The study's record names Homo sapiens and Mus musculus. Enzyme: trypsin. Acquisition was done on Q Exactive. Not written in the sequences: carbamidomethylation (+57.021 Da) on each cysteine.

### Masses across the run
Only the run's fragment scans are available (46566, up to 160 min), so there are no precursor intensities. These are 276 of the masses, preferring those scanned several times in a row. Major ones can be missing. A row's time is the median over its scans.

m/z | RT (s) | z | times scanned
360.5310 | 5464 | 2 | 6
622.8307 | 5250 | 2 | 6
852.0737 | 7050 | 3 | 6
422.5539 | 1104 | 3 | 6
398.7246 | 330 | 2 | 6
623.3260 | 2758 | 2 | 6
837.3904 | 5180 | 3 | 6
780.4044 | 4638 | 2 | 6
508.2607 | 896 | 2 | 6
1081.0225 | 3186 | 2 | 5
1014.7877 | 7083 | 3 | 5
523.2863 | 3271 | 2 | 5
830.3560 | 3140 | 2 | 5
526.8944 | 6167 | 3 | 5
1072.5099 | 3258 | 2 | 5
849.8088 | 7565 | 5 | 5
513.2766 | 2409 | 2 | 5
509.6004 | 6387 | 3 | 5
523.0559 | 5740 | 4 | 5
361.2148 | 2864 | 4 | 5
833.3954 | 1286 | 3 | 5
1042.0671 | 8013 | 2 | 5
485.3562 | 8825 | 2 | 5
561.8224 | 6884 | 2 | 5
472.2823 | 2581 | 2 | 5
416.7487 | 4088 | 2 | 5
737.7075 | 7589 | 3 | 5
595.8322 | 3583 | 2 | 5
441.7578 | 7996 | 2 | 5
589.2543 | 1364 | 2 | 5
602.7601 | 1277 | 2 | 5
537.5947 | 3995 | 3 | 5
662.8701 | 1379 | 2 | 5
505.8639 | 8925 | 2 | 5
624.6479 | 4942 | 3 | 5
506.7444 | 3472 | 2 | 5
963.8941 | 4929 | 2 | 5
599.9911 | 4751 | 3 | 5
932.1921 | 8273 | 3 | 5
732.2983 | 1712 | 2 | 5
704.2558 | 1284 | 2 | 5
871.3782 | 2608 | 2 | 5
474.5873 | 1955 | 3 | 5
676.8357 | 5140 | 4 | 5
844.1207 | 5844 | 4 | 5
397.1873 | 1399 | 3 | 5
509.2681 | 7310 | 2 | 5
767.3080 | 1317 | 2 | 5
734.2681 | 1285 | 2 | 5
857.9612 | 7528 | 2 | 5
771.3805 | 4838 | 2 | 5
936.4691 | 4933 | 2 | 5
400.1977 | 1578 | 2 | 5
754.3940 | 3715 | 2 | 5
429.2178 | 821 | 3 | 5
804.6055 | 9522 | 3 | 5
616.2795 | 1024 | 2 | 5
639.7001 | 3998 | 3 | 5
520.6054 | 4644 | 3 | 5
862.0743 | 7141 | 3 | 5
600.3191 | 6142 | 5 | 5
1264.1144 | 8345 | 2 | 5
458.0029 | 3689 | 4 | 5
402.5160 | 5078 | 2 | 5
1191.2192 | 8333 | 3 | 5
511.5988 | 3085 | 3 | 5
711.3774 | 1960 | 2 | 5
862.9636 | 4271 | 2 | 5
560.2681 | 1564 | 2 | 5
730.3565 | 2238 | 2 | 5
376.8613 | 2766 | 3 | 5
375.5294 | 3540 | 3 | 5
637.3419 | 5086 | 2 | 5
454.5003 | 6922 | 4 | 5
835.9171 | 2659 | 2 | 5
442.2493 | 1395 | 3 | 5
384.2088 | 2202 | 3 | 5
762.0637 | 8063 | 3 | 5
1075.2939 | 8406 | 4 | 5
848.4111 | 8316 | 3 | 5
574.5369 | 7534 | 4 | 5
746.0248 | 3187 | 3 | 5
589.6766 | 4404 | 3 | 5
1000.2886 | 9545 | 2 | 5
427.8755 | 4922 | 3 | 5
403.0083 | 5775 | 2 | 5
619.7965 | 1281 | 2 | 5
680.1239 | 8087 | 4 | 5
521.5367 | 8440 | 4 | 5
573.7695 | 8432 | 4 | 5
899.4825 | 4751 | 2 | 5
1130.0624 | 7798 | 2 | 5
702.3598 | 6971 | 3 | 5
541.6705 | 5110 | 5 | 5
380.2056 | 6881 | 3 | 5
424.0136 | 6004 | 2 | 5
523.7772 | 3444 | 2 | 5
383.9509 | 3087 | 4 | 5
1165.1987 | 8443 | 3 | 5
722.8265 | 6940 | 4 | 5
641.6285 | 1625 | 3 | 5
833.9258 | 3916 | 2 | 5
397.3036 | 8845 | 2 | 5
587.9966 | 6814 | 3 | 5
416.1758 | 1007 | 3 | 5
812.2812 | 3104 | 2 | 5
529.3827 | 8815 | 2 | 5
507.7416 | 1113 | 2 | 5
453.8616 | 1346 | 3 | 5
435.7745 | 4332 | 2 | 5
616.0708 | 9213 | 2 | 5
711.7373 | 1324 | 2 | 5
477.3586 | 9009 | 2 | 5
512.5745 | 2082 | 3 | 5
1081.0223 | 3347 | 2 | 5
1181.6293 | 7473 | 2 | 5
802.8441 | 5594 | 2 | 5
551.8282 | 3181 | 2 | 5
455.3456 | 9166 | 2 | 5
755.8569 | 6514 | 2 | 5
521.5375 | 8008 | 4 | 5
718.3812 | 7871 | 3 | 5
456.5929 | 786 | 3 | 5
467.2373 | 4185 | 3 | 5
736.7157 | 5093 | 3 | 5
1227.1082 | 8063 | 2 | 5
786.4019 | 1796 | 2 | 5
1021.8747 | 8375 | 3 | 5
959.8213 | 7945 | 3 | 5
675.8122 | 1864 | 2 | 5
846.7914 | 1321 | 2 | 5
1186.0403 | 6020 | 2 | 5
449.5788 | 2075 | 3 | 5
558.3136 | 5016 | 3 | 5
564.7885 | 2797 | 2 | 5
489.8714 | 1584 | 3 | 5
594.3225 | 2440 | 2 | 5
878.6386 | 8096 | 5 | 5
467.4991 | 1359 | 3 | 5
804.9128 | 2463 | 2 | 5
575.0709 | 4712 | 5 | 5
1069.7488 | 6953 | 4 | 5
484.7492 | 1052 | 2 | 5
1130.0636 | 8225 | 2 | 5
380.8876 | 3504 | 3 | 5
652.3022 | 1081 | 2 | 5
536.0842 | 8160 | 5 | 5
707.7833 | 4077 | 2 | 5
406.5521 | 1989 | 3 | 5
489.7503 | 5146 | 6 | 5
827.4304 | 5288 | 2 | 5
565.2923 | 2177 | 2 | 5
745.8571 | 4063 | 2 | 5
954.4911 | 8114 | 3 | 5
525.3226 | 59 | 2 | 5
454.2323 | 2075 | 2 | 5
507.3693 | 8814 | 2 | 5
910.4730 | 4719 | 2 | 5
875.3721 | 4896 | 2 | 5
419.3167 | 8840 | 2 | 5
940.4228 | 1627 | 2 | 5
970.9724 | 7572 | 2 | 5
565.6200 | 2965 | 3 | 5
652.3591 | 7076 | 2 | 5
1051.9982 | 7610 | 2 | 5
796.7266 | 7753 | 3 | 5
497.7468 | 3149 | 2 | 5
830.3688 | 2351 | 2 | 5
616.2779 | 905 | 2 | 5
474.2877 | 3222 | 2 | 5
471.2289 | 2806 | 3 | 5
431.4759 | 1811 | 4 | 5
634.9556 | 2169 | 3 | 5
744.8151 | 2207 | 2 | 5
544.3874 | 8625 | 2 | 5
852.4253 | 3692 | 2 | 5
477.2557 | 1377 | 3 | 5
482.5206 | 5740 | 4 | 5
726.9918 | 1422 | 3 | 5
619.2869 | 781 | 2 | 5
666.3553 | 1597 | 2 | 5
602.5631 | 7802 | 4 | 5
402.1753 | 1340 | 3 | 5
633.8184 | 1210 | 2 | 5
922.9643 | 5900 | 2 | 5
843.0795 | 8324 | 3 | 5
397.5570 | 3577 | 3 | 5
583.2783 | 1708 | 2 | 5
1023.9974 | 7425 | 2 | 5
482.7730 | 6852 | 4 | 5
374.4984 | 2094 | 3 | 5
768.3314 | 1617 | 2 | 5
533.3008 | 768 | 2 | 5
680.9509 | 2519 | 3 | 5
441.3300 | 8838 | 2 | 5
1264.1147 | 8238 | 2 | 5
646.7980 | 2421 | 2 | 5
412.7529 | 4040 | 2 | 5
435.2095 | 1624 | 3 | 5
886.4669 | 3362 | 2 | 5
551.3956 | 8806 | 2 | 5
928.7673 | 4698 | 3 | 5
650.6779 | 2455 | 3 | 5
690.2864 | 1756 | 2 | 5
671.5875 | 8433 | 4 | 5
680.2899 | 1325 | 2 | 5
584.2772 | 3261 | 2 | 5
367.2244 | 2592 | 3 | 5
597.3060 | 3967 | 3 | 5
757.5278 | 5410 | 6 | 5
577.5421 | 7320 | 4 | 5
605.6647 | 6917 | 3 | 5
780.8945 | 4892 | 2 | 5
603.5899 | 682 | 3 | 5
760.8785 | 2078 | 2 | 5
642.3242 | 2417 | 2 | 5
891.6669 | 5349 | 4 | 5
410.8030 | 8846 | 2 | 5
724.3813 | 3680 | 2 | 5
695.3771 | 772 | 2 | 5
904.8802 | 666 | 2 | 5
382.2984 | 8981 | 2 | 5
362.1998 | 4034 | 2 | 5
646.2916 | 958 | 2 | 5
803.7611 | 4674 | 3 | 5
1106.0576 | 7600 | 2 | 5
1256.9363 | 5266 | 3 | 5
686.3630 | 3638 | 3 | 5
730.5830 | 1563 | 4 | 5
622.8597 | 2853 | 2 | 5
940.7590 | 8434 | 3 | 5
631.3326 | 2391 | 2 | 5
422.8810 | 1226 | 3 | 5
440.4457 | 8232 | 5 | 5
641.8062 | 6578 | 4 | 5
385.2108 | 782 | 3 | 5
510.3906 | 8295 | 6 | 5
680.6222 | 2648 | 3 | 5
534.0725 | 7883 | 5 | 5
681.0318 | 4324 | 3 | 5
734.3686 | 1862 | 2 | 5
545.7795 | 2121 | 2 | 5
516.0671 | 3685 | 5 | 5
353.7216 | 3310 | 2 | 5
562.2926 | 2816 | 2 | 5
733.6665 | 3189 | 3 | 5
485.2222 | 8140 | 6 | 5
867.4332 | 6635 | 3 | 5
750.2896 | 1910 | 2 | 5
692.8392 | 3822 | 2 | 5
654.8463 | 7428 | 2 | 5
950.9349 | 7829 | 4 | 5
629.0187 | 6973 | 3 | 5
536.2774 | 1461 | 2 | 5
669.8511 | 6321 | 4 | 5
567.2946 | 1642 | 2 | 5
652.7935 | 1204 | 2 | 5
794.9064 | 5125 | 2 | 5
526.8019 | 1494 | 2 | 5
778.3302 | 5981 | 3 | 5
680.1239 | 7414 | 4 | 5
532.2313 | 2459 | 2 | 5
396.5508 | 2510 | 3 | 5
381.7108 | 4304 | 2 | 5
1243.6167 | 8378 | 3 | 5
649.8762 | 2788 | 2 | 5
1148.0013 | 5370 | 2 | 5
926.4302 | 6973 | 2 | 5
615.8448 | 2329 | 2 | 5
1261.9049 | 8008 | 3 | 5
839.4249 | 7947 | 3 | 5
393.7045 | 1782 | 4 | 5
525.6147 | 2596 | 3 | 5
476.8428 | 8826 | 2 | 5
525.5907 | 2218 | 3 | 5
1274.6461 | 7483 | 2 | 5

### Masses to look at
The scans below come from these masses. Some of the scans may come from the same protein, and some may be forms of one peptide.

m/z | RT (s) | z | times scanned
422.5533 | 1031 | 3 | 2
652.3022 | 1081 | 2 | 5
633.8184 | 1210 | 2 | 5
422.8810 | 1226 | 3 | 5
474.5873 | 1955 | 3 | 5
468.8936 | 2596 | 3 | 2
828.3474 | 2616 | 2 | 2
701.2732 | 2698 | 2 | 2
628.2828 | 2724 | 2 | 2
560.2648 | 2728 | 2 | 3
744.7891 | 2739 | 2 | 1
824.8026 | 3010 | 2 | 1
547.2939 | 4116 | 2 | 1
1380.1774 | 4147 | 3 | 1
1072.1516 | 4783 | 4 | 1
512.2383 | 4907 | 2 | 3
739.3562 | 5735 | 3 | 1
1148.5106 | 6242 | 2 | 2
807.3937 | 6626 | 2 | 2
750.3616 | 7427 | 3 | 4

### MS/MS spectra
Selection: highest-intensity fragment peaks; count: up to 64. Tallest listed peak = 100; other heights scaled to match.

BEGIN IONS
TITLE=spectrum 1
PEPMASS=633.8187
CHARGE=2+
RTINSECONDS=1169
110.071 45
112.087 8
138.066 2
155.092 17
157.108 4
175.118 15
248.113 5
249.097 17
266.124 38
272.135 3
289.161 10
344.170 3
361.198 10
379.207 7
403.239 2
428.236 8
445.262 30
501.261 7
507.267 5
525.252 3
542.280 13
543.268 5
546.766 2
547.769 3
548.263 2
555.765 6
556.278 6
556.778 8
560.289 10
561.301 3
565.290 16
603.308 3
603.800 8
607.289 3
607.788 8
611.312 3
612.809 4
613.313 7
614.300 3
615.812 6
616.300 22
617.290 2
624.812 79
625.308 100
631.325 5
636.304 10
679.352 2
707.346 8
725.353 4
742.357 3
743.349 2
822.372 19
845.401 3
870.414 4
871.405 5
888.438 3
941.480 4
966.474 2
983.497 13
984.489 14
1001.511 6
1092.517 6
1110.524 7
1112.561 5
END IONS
Candidates:
- HQLQEAN[+0.9840]RNR (near certain, 99%)
From: Clustered mitochondria protein homolog (Cluh, Q5SW19, Mus musculus)
Fragment annotation: 175.118: y1, 289.161: y2, 445.262: y3, 560.289: y4, 631.325: y5, 1001.511: y8, 501.261: y8++, 565.290: y9++, 266.124: b2, 379.207: b3, 507.267: b4, 636.304: b5, 707.346: b6, 822.372: b7, 1092.517: b9, 546.766: b9++, 157.108: y1-H2O, 272.135: y2-NH3, 428.236: y3-NH3, 542.280: y4-H2O, 543.268: y4-NH3, 614.300: y5-NH3, 742.357: y6-H2O, 743.349: y6-NH3, 870.414: y7-H2O, 871.405: y7-NH3, 983.497: y8-H2O, 984.489: y8-NH3, 556.278: y9-H2O++, 556.778: y9-NH3++, 248.113: b2-H2O, 249.097: b2-NH3, 361.198: b3-H2O, 679.352: a6, 624.812: parent-H2O++, 625.308: parent-NH3++, 110.071: immonium H, 112.087: immonium R-NH3

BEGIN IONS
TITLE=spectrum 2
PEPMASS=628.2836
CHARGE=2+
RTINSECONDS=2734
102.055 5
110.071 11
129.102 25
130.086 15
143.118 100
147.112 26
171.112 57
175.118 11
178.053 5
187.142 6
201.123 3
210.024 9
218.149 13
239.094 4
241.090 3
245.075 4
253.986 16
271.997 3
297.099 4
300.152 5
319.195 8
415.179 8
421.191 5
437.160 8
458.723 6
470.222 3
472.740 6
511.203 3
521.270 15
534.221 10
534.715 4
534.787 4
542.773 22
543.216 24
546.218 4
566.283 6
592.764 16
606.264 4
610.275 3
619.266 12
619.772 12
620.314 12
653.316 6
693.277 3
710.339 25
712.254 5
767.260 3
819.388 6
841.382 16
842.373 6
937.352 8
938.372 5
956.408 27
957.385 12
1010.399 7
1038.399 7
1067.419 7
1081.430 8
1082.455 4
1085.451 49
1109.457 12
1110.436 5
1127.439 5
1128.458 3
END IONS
Candidates: no peptide assigned

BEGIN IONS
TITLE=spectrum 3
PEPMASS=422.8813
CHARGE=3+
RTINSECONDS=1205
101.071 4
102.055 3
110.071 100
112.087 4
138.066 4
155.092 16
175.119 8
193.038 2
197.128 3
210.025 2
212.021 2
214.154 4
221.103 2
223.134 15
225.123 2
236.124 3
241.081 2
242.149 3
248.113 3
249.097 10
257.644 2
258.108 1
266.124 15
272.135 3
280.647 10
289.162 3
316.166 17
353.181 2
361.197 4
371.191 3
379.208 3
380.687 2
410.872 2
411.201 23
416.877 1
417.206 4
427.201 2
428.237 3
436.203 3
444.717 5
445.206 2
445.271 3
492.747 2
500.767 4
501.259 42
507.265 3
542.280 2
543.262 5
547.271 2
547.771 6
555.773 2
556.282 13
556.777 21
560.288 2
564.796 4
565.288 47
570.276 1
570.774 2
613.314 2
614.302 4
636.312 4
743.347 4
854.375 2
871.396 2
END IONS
Same neutral mass as scan 1, at another charge. Shared peaks include that scan's b3, b4, b5, y1, y2, y4, y8++ and y9++.
Candidates:
- HQLQEAN[+0.9840]RNR (near certain, 99%)
From: Clustered mitochondria protein homolog (Cluh, Q5SW19, Mus musculus)
Fragment annotation: 175.119: y1, 289.162: y2, 223.134: y3++, 560.288: y4, 280.647: y4++, 316.166: y5++, 380.687: y6++, 444.717: y7++, 501.259: y8++, 565.288: y9++, 266.124: b2, 379.208: b3, 507.265: b4, 636.312: b5, 272.135: y2-NH3, 428.237: y3-NH3, 542.280: y4-H2O, 543.262: y4-NH3, 614.302: y5-NH3, 743.347: y6-NH3, 871.396: y7-NH3, 436.203: y7-NH3++, 492.747: y8-NH3++, 556.282: y9-H2O++, 556.777: y9-NH3++, 248.113: b2-H2O, 249.097: b2-NH3, 361.197: b3-H2O, 416.877: parent-H2O+++, 417.206: parent-NH3+++, 214.154: int(QL-CO), 242.149: int(QL), 258.108: int(QE), 353.181: int(LQE-H2O), 371.191: int(LQE), 101.071: immonium Q, 102.055: immonium E, 110.071: immonium H, 112.087: immonium R-NH3

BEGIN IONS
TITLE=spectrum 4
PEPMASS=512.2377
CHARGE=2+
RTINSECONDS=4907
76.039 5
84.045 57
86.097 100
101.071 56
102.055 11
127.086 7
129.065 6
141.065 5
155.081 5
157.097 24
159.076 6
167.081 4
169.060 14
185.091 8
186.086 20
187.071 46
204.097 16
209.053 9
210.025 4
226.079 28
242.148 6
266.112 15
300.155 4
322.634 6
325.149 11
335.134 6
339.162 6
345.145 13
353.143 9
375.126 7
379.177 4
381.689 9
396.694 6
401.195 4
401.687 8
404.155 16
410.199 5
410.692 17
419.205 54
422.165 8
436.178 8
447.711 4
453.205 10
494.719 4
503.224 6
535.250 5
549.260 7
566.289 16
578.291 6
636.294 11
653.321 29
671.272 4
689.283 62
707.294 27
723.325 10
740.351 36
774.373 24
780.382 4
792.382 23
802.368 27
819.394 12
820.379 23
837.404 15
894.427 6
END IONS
Candidates: no peptide assigned

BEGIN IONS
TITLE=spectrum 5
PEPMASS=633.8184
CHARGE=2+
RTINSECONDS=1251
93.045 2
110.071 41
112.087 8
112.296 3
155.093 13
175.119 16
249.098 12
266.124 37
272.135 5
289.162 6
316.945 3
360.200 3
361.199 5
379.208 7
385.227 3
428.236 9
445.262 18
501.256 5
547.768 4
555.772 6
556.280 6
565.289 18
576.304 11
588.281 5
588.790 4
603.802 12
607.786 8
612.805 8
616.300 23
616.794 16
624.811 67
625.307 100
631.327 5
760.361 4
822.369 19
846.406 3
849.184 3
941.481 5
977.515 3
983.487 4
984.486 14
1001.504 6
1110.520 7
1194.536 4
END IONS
The same neutral mass as scan 3, in a different charge state. Shared peaks include scan 3's b2, b3, y1, y2, y8++ and y9++.
Candidates:
- HQLQEAN[+0.9840]RNR (near certain, 99%)
From: Clustered mitochondria protein homolog (Cluh, Q5SW19, Mus musculus)
Fragment annotation: 175.119: y1, 289.162: y2, 445.262: y3, 631.327: y5, 760.361: y6, 1001.504: y8, 501.256: y8++, 565.289: y9++, 266.124: b2, 379.208: b3, 822.369: b7, 272.135: y2-NH3, 428.236: y3-NH3, 983.487: y8-H2O, 984.486: y8-NH3, 556.280: y9-H2O++, 249.098: b2-NH3, 361.199: b3-H2O, 624.811: parent-H2O++, 625.307: parent-NH3++, 110.071: immonium H, 112.087: immonium R-NH3

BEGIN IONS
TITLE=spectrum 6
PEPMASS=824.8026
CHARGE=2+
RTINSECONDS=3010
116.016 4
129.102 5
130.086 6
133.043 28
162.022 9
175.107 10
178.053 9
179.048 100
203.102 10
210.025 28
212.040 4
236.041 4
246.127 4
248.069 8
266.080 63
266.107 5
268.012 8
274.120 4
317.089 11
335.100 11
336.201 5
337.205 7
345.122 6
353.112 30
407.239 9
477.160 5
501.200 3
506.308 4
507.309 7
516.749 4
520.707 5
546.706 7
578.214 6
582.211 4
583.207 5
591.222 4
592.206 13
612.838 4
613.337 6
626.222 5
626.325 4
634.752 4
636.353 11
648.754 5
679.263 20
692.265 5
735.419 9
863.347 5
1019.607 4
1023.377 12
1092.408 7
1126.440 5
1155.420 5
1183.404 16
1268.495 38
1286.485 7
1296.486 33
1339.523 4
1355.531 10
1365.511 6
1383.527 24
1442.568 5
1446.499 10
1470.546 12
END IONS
Candidates:
- TTCCRPSCCISSC (near certain, 99%)
From: Keratin-associated protein 4-3 (KRTAP4-3, Q9BYR4, Homo sapiens) (or a close relative), a common contaminant
Fragment annotation: 179.048: y1, 266.080: y2, 353.112: y3, 626.222: y5, 1126.440: y9, 1446.499: y11, 203.102: b2, 679.263: b5, 863.347: b7, 1023.377: b8, 1183.404: b9, 592.206: b9++, 1296.486: b10, 648.754: b10++, 1383.527: b11, 692.265: b11++, 1470.546: b12, 248.069: y2-H2O, 335.100: y3-H2O, 345.122: b3-H2O, 583.207: b9-H2O++, 1365.511: b11-H2O, 175.107: a2, 1268.495: a10, 1355.531: a11, 1442.568: a12, 246.127: int(CI-CO), 274.120: int(CI), 578.214: int(TCCR), 133.043: immonium C(cam)

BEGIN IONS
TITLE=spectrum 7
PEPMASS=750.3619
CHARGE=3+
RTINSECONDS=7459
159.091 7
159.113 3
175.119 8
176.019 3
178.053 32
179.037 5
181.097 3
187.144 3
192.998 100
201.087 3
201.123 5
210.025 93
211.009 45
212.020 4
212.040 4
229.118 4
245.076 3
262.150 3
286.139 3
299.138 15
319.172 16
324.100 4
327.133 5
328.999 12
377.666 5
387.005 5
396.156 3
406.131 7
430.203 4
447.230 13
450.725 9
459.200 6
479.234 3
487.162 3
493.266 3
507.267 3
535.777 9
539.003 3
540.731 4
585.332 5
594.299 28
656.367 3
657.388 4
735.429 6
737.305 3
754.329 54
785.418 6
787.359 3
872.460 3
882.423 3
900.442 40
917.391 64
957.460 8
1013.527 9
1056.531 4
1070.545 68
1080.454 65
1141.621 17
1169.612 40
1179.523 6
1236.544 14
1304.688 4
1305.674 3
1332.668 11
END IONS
Candidates: unidentified

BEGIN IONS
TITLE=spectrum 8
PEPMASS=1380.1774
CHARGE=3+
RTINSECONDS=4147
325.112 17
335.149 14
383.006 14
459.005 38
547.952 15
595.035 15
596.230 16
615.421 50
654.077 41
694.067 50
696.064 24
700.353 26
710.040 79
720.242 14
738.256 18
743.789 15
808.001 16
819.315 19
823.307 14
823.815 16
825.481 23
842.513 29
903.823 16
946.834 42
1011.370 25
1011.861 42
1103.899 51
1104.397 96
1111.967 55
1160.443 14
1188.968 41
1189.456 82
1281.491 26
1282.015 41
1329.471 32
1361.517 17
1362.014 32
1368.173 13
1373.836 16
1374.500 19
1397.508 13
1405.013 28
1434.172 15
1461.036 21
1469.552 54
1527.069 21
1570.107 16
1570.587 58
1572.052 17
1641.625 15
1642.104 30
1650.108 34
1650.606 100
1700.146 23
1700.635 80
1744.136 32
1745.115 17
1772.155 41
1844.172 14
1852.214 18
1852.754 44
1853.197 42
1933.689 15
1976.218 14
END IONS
Candidates:
- VSSCCGSVCSDQ[+0.9840]SCGQGLGQESCCRPSCCQTTCCR with an M+2 precursor (very likely, 90%)
From: Keratin-associated protein 4-3 (KRTAP4-3, Q9BYR4, Homo sapiens) (or a close relative), a common contaminant
Fragment annotation: 335.149: y2, 596.230: y4, 1329.471: y10, 823.307: y12++, 946.834: y14++, 1011.370: y15++, 1103.899: y17++, 1160.443: y18++, 1188.968: y19++, 1281.491: y21++, 1361.517: y22++, 1405.013: y23++, 1469.552: y24++, 1527.069: y25++, 1570.587: y26++, 1650.606: y27++, 1700.146: y28++, 1772.155: y30++, 738.256: b7, 1461.036: y24-NH3++, 1642.104: y27-NH3++, 720.242: b7-H2O, 819.315: b8-H2O, 1373.836: parent-NH3+++, 823.815: y12++ 13C, 1104.397: y17++ 13C, 1362.014: y22++ 13C, 1700.635: y28++ 13C

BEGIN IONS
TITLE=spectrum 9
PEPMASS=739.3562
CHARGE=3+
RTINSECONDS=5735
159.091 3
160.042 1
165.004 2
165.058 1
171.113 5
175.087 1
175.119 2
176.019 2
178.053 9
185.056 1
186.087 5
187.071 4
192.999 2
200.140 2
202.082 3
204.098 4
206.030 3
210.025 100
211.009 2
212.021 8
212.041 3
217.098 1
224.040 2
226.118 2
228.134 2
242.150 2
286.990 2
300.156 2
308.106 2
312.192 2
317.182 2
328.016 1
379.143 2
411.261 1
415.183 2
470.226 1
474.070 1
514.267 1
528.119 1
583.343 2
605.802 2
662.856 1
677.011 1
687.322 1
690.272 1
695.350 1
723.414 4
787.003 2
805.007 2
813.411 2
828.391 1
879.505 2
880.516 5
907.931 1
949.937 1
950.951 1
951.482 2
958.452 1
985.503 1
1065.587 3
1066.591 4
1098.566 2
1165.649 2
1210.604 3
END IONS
Candidates:
- AVEDMGSPQTAKEGPSSLNLQG (very likely, 90%)
From: Clustered mitochondria protein homolog (Cluh, Q5SW19, Mus musculus)
Fragment annotation: 204.098: y2, 317.182: y3, 171.113: b2, 300.156: b3, 415.183: b4, 690.272: b7, 186.087: y2-H2O, 187.071: y2-NH3

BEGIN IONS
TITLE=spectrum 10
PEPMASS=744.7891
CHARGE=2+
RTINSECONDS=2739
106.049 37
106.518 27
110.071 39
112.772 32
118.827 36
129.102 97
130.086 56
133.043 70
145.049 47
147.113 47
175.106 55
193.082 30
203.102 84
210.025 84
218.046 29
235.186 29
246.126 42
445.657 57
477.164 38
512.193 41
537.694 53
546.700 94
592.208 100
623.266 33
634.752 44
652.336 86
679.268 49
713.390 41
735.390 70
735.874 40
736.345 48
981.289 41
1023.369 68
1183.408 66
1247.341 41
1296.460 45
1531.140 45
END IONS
Relative to scan 6, the neutral mass is about 160.03 Da lighter. The peaks in common include that scan's b2, b5, b8, b9 and b9++. Moved by the same mass: scan 6's y2 to 106.049 (y1 here), y3 to 193.082 (y2 here).
Candidates:
- TTCCRPSCCISS (near certain, 99%)
From: Keratin-associated protein 4-3 (KRTAP4-3, Q9BYR4, Homo sapiens) (or a close relative), a common contaminant
Fragment annotation: 106.049: y1, 193.082: y2, 203.102: b2, 679.268: b5, 1023.369: b8, 512.193: b8++, 1183.408: b9, 592.208: b9++, 175.106: a2, 133.043: immonium C(cam)

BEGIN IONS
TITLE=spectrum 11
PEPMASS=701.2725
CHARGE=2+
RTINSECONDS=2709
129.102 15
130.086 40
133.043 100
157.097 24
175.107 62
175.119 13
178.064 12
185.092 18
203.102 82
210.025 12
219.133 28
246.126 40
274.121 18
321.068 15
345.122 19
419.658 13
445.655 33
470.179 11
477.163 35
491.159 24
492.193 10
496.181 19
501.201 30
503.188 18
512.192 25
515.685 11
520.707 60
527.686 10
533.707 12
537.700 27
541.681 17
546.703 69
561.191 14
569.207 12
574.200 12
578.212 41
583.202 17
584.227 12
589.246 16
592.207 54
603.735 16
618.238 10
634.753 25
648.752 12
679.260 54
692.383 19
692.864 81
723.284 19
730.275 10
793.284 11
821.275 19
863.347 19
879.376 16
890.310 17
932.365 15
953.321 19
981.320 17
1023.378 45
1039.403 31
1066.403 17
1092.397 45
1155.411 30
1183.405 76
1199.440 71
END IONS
Compared with scan 10, the neutral mass is about 87.03 Da lighter. Recurring here: that scan's b2, b5, b8, b8++, b9 and b9++.
Candidates:
- TTCCRPSCCIS (near certain, 99%)
From: Keratin-associated protein 4-3 (KRTAP4-3, Q9BYR4, Homo sapiens) (or a close relative), a common contaminant
Fragment annotation: 219.133: y2, 723.284: y6, 879.376: y7, 1039.403: y8, 1199.440: y9, 203.102: b2, 679.260: b5, 863.347: b7, 1023.378: b8, 512.192: b8++, 1183.405: b9, 592.207: b9++, 648.752: b10++, 185.092: b2-H2O, 345.122: b3-H2O, 503.188: b8-H2O++, 583.202: b9-H2O++, 175.107: a2, 1155.411: a9, 578.212: int(TCCR), 618.238: int(PSCCI), 133.043: immonium C(cam)

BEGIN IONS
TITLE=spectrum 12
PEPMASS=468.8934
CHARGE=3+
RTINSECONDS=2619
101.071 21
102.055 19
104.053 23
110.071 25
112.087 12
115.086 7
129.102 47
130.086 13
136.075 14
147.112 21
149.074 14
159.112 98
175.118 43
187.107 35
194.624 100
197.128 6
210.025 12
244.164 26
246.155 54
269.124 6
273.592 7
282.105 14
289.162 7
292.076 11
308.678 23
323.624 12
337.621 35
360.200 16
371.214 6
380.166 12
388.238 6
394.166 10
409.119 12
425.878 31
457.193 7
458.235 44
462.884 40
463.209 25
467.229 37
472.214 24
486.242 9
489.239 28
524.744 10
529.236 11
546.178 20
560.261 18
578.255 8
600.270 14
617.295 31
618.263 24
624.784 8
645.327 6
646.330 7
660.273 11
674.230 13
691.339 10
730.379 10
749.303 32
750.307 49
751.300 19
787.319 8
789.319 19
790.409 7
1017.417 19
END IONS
Candidates:
- ERAN[+0.9840]GMELDGRR (near certain, 99%)
From: Transformer-2 protein homolog beta (TRA2B, P62995, Homo sapiens) (or a close relative)
Fragment annotation: 175.118: y1, 388.238: y3, 194.624: y3++, 308.678: y5++, 467.229: y8++, 524.744: y9++, 560.261: y10++, 425.878: y11+++, 472.214: b4, 529.236: b5, 660.273: b6, 789.319: b7, 1017.417: b9, 371.214: y3-NH3, 486.242: y4-NH3, 269.124: b2-NH3, 102.055: a1, 462.884: parent-H2O+++, 104.053: immonium M, 112.087: immonium R-NH3

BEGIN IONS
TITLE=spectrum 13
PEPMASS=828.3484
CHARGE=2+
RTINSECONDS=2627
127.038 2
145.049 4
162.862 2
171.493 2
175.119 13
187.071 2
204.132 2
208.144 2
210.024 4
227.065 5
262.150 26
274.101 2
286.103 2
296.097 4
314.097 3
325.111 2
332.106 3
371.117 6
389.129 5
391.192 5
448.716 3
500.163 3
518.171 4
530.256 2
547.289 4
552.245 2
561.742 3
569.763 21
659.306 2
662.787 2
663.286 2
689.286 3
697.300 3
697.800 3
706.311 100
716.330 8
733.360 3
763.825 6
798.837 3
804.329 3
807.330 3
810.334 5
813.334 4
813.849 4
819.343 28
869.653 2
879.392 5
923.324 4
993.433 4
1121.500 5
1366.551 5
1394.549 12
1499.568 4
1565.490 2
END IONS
Candidates:
- [+42.0106]-SDSGEQNYGERESR (near certain, 99%)
From: Transformer-2 protein homolog beta (TRA2B, P62995, Homo sapiens)
Fragment annotation: 175.119: y1, 262.150: y2, 391.192: y3, 547.289: y4, 733.360: y6, 448.716: y7++, 569.763: y9++, 662.787: y11++, 706.311: y12++, 763.825: y13++, 332.106: b3, 389.129: b4, 518.171: b5, 923.324: b8, 1394.549: b12, 659.306: y5-NH3, 716.330: y6-NH3, 879.392: y7-NH3, 993.433: y8-NH3, 1121.500: y9-NH3, 697.300: y12-H2O++, 697.800: y12-NH3++, 227.065: b2-H2O, 314.097: b3-H2O, 371.117: b4-H2O, 500.163: b5-H2O, 1366.551: a12, 819.343: parent-H2O++, 187.071: int(GE), 274.101: int(SGE), 663.286: y11++ 13C

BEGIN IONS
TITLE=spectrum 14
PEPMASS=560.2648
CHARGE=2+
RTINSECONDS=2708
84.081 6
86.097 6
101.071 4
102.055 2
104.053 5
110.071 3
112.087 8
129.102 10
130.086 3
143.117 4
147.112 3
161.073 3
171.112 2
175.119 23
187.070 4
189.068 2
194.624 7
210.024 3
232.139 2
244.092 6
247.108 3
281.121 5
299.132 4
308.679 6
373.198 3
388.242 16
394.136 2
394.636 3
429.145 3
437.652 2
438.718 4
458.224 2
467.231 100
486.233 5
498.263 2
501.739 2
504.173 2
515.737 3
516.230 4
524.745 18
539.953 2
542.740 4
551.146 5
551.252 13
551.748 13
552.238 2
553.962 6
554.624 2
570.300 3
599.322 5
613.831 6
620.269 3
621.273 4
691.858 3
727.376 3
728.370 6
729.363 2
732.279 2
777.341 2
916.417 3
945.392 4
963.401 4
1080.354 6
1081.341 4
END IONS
Relative to scan 12, the neutral mass is about 285.14 Da lighter. Recurring here: scan 12's y1, y3, y5++, y8++ and y9++. Shifted by that mass: scan 12's b4 to 187.070 (b2 here), b5 to 244.092 (b3 here), b7 to 504.173 (b5 here), b9 to 732.279 (b7 here).
Candidates:
- AN[+0.9840]GMELDGRR (near certain, 99%)
From: Transformer-2 protein homolog beta (TRA2B, P62995, Homo sapiens) (or a close relative)
Fragment annotation: 175.119: y1, 388.242: y3, 308.679: y5++, 373.198: y6++, 438.718: y7++, 467.231: y8++, 524.745: y9++, 187.070: b2, 244.092: b3, 504.173: b5, 732.279: b7, 945.392: b9, 486.233: y4-NH3, 599.322: y5-NH3, 727.376: y6-H2O, 728.370: y6-NH3, 916.417: y8-NH3, 458.224: y8-H2O++, 515.737: y9-H2O++, 516.230: y9-NH3++, 551.252: parent-H2O++, 551.748: parent-NH3++, 161.073: int(GM-CO), 189.068: int(GM), 86.097: immonium L/I, 102.055: immonium E, 104.053: immonium M, 112.087: immonium R-NH3

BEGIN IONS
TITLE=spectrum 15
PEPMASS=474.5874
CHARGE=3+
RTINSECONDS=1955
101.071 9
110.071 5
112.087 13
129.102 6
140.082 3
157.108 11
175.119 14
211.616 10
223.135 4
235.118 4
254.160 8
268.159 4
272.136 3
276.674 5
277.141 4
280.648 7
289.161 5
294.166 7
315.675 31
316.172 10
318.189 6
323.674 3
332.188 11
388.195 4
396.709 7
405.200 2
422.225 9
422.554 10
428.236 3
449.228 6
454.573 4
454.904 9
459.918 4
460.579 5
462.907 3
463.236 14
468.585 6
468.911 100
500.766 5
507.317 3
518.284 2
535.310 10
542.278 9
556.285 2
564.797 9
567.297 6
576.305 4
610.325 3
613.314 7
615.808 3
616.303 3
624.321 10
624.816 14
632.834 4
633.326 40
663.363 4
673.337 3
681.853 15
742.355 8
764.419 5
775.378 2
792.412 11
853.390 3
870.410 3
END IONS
Relative to scan 1, this peptide measures about 155.12 Da heavier. Shared peaks include that scan's y1 and y2. Shifted by that mass, divided by the ion's charge: scan 1's b9++ to 624.321 (b10++ here).
Candidates:
- RHQLQEANRNR (near certain, 99%)
From: Clustered mitochondria protein homolog (Cluh, Q5SW19, Mus musculus)
Fragment annotation: 175.119: y1, 289.161: y2, 223.135: y3++, 315.675: y5++, 500.766: y8++, 564.797: y9++, 633.326: y10++, 422.554: y10+++, 294.166: b2, 422.225: b3, 211.616: b3++, 535.310: b4, 268.159: b4++, 663.363: b5, 332.188: b5++, 792.412: b6, 396.709: b6++, 567.297: b9++, 624.321: b10++, 157.108: y1-H2O, 272.136: y2-NH3, 428.236: y3-NH3, 542.278: y4-NH3, 613.314: y5-NH3, 742.355: y6-NH3, 870.410: y7-NH3, 556.285: y9-NH3++, 624.816: y10-NH3++, 277.141: b2-NH3, 405.200: b3-NH3, 518.284: b4-NH3, 323.674: b5-NH3++, 775.378: b6-NH3, 388.195: b6-NH3++, 615.808: b10-NH3++, 507.317: a4, 764.419: a6, 468.585: parent-H2O+++, 468.911: parent-NH3+++, 101.071: immonium Q, 110.071: immonium H, 112.087: immonium R-NH3

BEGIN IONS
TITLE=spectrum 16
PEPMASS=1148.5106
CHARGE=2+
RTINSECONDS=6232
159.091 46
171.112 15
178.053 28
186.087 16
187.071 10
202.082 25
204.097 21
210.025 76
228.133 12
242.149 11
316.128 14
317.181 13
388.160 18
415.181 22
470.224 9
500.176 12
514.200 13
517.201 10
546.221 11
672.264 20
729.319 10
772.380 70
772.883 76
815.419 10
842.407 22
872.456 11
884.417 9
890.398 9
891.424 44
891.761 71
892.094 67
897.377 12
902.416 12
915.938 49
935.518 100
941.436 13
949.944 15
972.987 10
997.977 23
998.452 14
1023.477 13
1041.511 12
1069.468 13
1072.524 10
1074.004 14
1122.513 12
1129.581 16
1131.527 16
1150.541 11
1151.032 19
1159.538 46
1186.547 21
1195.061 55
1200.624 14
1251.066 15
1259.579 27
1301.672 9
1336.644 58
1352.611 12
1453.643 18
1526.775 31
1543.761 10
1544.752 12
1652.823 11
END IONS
Compared with scan 9, this peptide measures about 79.96 Da heavier. Shared peaks include scan 9's b2, b4, y2 and y3.
Candidates:
- AVEDMGS[+79.9663]PQTAKEGPSSLNLQG (very likely, 95%)
From: Clustered mitochondria protein homolog (Cluh, Q5SW19, Mus musculus)
Fragment annotation: 204.097: y2, 317.181: y3, 815.419: y8, 1129.581: y11, 1200.624: y12, 1301.672: y13, 1526.775: y15, 171.112: b2, 415.181: b4, 546.221: b5, 186.087: y2-H2O, 187.071: y2-NH3, 1652.823: y17-H3PO4, 949.944: y19-H3PO4++, 672.264: b7-H3PO4, 897.377: b9-H3PO4, 1069.468: b11-H3PO4, 884.417: b18-H3PO4++, 997.977: b20-H3PO4++

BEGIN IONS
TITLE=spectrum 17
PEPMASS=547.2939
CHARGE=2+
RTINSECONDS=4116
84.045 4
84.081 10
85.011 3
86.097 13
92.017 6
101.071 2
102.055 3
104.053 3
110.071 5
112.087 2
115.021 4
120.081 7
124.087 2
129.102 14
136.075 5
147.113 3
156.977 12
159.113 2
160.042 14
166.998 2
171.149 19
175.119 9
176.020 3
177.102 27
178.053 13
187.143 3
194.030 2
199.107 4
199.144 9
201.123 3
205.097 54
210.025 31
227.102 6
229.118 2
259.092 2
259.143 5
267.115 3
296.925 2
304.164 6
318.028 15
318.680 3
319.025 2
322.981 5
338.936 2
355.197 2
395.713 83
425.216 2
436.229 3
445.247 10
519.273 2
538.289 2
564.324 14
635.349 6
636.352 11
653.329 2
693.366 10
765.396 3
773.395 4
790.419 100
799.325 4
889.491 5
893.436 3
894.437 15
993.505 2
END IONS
Candidates:
- GFVPEKNFR (near certain, 99%)
From: Thyroid hormone receptor-associated protein 3 (THRAP3, Q9Y2W1, Homo sapiens)
Fragment annotation: 175.119: y1, 436.229: y3, 564.324: y4, 693.366: y5, 790.419: y6, 395.713: y6++, 889.491: y7, 445.247: y7++, 205.097: b2, 304.164: b3, 773.395: y6-NH3, 177.102: a2, 538.289: parent-H2O++, 199.107: int(PE-CO), 227.102: int(PE), 355.197: int(PEK), 84.045: immonium E-H2O, 84.081: immonium K-NH3, 102.055: immonium E, 112.087: immonium R-NH3, 120.081: immonium F

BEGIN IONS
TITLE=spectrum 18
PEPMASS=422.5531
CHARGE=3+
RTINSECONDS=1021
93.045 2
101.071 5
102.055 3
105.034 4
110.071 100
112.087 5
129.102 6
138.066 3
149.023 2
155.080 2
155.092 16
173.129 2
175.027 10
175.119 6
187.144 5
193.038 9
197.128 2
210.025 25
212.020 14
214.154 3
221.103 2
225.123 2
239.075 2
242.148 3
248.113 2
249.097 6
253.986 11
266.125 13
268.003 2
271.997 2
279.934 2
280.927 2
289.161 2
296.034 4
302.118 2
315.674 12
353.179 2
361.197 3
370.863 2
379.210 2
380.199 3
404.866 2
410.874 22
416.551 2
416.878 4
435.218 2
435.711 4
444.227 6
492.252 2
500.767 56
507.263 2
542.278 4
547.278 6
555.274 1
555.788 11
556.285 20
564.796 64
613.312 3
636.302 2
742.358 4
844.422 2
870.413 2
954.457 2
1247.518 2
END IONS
Relative to scan 3, the neutral mass is about 0.98 Da lighter. The peaks in common include that scan's b2, b3, b4, b5, y1 and y2. Shifted by that mass, divided by the ion's charge: scan 3's y5++ to 315.674, y6++ to 380.199, y7++ to 444.227, y8++ to 500.767, y9++ to 564.796.
Candidates:
- HQLQEANRNR (near certain, 99%)
From: Clustered mitochondria protein homolog (Cluh, Q5SW19, Mus musculus)
Fragment annotation: 175.119: y1, 289.161: y2, 315.674: y5++, 380.199: y6++, 444.227: y7++, 500.767: y8++, 564.796: y9++, 266.125: b2, 379.210: b3, 507.263: b4, 636.302: b5, 542.278: y4-NH3, 613.312: y5-NH3, 742.358: y6-NH3, 870.413: y7-NH3, 435.218: y7-H2O++, 435.711: y7-NH3++, 492.252: y8-NH3++, 555.788: y9-H2O++, 556.285: y9-NH3++, 248.113: b2-H2O, 249.097: b2-NH3, 361.197: b3-H2O, 416.551: parent-H2O+++, 416.878: parent-NH3+++, 214.154: int(QL-CO), 242.148: int(QL), 101.071: immonium Q, 102.055: immonium E, 110.071: immonium H, 112.087: immonium R-NH3

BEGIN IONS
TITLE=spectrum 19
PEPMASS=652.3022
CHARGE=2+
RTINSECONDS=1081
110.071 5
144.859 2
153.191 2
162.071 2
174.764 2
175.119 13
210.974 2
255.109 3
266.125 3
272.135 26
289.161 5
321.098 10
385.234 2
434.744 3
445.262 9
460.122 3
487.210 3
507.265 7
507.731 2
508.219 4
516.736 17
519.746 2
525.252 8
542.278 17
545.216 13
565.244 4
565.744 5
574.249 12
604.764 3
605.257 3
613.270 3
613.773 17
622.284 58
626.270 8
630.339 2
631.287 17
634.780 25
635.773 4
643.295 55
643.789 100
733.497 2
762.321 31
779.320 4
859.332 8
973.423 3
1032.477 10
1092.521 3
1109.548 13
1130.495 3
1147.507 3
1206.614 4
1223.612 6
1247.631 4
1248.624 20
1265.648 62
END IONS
Against scan 18, this peptide measures about 37.95 Da heavier. Shared peaks include that scan's b2, b4, y1 and y2. Moved by the same mass, divided by the ion's charge: scan 18's y8++ to 519.746.
Candidates:
- HQLQEANRNR, carrying a calcium ion in place of two protons (+37.947 Da) at an undetermined site (very likely, 90%)
From: Clustered mitochondria protein homolog (Cluh, Q5SW19, Mus musculus)
Fragment annotation: 175.119: y1, 289.161: y2, 445.262: y3, 630.339: y5, 519.746: y8++, 266.125: b2, 507.265: b4, 859.332: b7, 508.219: b8++, 565.244: b9++, 272.135: y2-NH3, 542.278: y4-NH3, 779.320: y6-H2O, 643.295: parent-H2O++, 643.789: parent-NH3++, 110.071: immonium H, 565.744: b9++ 13C

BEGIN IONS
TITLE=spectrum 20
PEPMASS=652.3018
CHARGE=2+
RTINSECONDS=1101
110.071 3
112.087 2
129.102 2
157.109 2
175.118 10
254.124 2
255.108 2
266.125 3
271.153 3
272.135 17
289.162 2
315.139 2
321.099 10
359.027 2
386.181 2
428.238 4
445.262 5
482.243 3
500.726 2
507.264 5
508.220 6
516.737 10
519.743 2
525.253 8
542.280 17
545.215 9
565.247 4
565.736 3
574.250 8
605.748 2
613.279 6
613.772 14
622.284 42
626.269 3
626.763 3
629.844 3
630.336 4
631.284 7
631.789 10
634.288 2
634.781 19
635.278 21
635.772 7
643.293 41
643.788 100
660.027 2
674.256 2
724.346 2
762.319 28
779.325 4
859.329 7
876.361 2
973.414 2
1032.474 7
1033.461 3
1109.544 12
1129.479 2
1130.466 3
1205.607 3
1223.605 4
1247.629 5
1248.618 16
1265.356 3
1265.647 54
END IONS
The same precursor as scan 19 and at about the same time. Recurring here: that scan's b7, b8++, b9++, y1, y2, y3, y5 and y8++.
Candidates:
- HQLQEANRNR with a calcium ion in place of two protons (+37.947 Da) (unlocalised) (very likely, 90%)
From: Clustered mitochondria protein homolog (Cluh, Q5SW19, Mus musculus)
Fragment annotation: 175.118: y1, 289.162: y2, 445.262: y3, 630.336: y5, 519.743: y8++, 266.125: b2, 507.264: b4, 674.256: b5, 859.329: b7, 508.220: b8++, 1129.479: b9, 565.247: b9++, 157.109: y1-H2O, 271.153: y2-H2O, 272.135: y2-NH3, 428.238: y3-NH3, 542.280: y4-NH3, 779.325: y6-H2O, 643.293: parent-H2O++, 643.788: parent-NH3++, 110.071: immonium H, 112.087: immonium R-NH3

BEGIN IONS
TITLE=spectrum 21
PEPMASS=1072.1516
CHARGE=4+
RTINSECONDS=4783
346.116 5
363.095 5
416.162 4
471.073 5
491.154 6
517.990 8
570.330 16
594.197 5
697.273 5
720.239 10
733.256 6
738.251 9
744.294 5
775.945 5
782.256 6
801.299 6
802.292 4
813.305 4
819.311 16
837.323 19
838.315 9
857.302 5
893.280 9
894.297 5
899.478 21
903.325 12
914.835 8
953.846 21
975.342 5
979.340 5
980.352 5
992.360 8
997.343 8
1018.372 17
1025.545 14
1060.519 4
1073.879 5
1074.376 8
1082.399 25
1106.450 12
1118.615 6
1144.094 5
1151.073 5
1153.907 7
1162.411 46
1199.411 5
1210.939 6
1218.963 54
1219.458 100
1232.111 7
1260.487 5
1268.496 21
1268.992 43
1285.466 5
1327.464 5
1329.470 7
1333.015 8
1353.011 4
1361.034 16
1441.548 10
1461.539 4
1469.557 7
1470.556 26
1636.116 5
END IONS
Candidates:
- M[+15.9949]VSSCCGSVCSDQSCGQGLGQESCCRPSCCQTTCCR with an M+3 precursor (toss-up, 50%)
- M[+15.9949]VSSCCGSVCSDQ[+0.9840]SCGQGLGQESCCRPSCCQTTCCR with an M+2 precursor (long shot, 5%)
- something else (toss-up, 45%)
From: Keratin-associated protein 4-3 (KRTAP4-3, Q9BYR4, Homo sapiens) (or a close relative), a common contaminant, if the peptide is right
Fragment annotation, taking the likeliest candidate: 697.273: y5, 1329.470: y10, 903.325: y13++, 1353.011: y22-NH3++

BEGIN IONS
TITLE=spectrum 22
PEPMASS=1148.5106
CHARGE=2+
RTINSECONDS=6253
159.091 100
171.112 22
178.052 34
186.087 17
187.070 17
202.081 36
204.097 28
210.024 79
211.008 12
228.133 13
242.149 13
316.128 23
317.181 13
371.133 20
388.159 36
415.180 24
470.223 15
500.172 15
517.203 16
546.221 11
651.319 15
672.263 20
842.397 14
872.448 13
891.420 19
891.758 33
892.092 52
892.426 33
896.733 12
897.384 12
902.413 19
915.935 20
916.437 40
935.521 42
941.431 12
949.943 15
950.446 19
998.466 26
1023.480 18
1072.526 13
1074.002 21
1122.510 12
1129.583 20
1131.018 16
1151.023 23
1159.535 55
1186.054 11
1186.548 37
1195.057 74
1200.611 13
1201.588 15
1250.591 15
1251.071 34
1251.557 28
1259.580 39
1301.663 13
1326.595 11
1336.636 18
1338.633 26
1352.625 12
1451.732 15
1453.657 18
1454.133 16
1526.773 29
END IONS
The same precursor as scan 16 and at about the same time. The peaks in common include that scan's b4, b5, y2, y3, y11, y12, y13 and y15.
Candidates:
- AVEDMGS[+79.9663]PQTAKEGPSSLNLQG (very likely, 95%)
From: Clustered mitochondria protein homolog (Cluh, Q5SW19, Mus musculus)
Fragment annotation: 204.097: y2, 317.181: y3, 872.448: y9, 1129.583: y11, 1200.611: y12, 1301.663: y13, 1526.773: y15, 171.112: b2, 415.180: b4, 546.221: b5, 186.087: y2-H2O, 187.070: y2-NH3, 892.426: y18-H3PO4++, 949.943: y19-H3PO4++, 672.263: b7-H3PO4, 1326.595: b13-H3PO4, 950.446: y19-H3PO4++ 13C

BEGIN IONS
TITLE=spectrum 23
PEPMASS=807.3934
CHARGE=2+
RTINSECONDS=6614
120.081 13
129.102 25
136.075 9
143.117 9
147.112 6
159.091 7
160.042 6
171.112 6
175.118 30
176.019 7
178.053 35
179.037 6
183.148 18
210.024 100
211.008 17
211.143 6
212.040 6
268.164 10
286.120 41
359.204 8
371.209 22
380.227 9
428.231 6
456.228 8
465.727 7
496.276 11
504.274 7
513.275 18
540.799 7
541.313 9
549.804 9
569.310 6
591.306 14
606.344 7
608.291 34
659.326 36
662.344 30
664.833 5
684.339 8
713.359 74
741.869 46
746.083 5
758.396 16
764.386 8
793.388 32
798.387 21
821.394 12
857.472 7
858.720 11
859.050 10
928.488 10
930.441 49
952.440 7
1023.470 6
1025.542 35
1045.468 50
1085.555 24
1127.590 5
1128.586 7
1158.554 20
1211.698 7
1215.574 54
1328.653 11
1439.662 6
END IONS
Candidates:
- MGPLGLDHMASSIER (near certain, 99%)
From: Heterogeneous nuclear ribonucleoprotein M (HNRNPM, P52272, Homo sapiens)
Fragment annotation: 175.118: y1, 504.274: y4, 591.306: y5, 662.344: y6, 793.388: y7, 930.441: y8, 465.727: y8++, 1045.468: y9, 1158.554: y10, 1215.574: y11, 608.291: y11++, 1328.653: y12, 664.833: y12++, 713.359: y13++, 741.869: y14++, 286.120: b3, 456.228: b5, 569.310: b6, 684.339: b7, 821.394: b8, 952.440: b9, 1023.470: b10, 1439.662: b14, 428.231: a5, 541.313: a6, 798.387: parent-H2O++, 143.117: int(LG-CO), 171.112: int(LG), 183.148: int(PL-CO), 211.143: int(PL), 268.164: int(GPL), 496.276: int(PLGLD)

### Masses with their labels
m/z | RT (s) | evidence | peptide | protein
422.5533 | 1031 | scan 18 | HQLQEANRNR | Cluh
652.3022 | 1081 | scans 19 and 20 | HQLQEANRNR with a calcium ion in place of two protons (+37.947 Da); the site is not settled | Cluh
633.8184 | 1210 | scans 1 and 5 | HQLQEAN[+0.9840]RNR | Cluh
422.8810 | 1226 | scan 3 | HQLQEAN[+0.9840]RNR | Cluh
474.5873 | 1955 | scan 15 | RHQLQEANRNR | Cluh
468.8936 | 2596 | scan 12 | ERAN[+0.9840]GMELDGRR | TRA2B (or a close relative)
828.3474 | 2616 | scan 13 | [+42.0106]-SDSGEQNYGERESR | TRA2B
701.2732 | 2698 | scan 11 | TTCCRPSCCIS | KRTAP4-3 of Homo sapiens (or a close relative), a contaminant
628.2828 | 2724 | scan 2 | unassigned | -
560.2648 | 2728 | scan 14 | AN[+0.9840]GMELDGRR | TRA2B (or a close relative)
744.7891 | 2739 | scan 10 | TTCCRPSCCISS | KRTAP4-3 of Homo sapiens (or a close relative), a contaminant
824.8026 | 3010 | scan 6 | TTCCRPSCCISSC | KRTAP4-3 of Homo sapiens (or a close relative), a contaminant
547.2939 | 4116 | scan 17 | GFVPEKNFR | THRAP3
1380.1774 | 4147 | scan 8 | VSSCCGSVCSDQ[+0.9840]SCGQGLGQESCCRPSCCQTTCCR with an M+2 precursor | KRTAP4-3 of Homo sapiens (or a close relative), a contaminant
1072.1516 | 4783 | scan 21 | M[+15.9949]VSSCCGSVCSDQSCGQGLGQESCCRPSCCQTTCCR with an M+3 precursor (only a guess) | KRTAP4-3 of Homo sapiens (or a close relative), a contaminant, if the peptide is right
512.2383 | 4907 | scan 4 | unassigned | -
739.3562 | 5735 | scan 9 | AVEDMGSPQTAKEGPSSLNLQG | Cluh
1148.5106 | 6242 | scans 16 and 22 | AVEDMGS[+79.9663]PQTAKEGPSSLNLQG | Cluh
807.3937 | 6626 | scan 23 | MGPLGLDHMASSIER | HNRNPM
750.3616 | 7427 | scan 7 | unassigned | -

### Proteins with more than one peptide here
- Scans 1, 3, 5, 9, 15, 16, 18, 19, 20 and 22: 3 peptides of Clustered mitochondria protein homolog (Cluh, Q5SW19, Mus musculus). These scans cover residues 1265-1275 and 1294-1315 of its 1315 residues.
- Scans 6, 8, 10 and 11: 4 peptides of Keratin-associated protein 4-3 (KRTAP4-3, Q9BYR4, Homo sapiens), a common contaminant. These scans cover residues 2-49 of its 195 residues. Scan 21 may belong here too.
- Scans 12, 13 and 14: 3 peptides of Transformer-2 protein homolog beta (TRA2B, P62995, Homo sapiens). These scans cover residues 2-15 and 177-188 of its 288 residues. 2 of the peptides could also come from a close relative.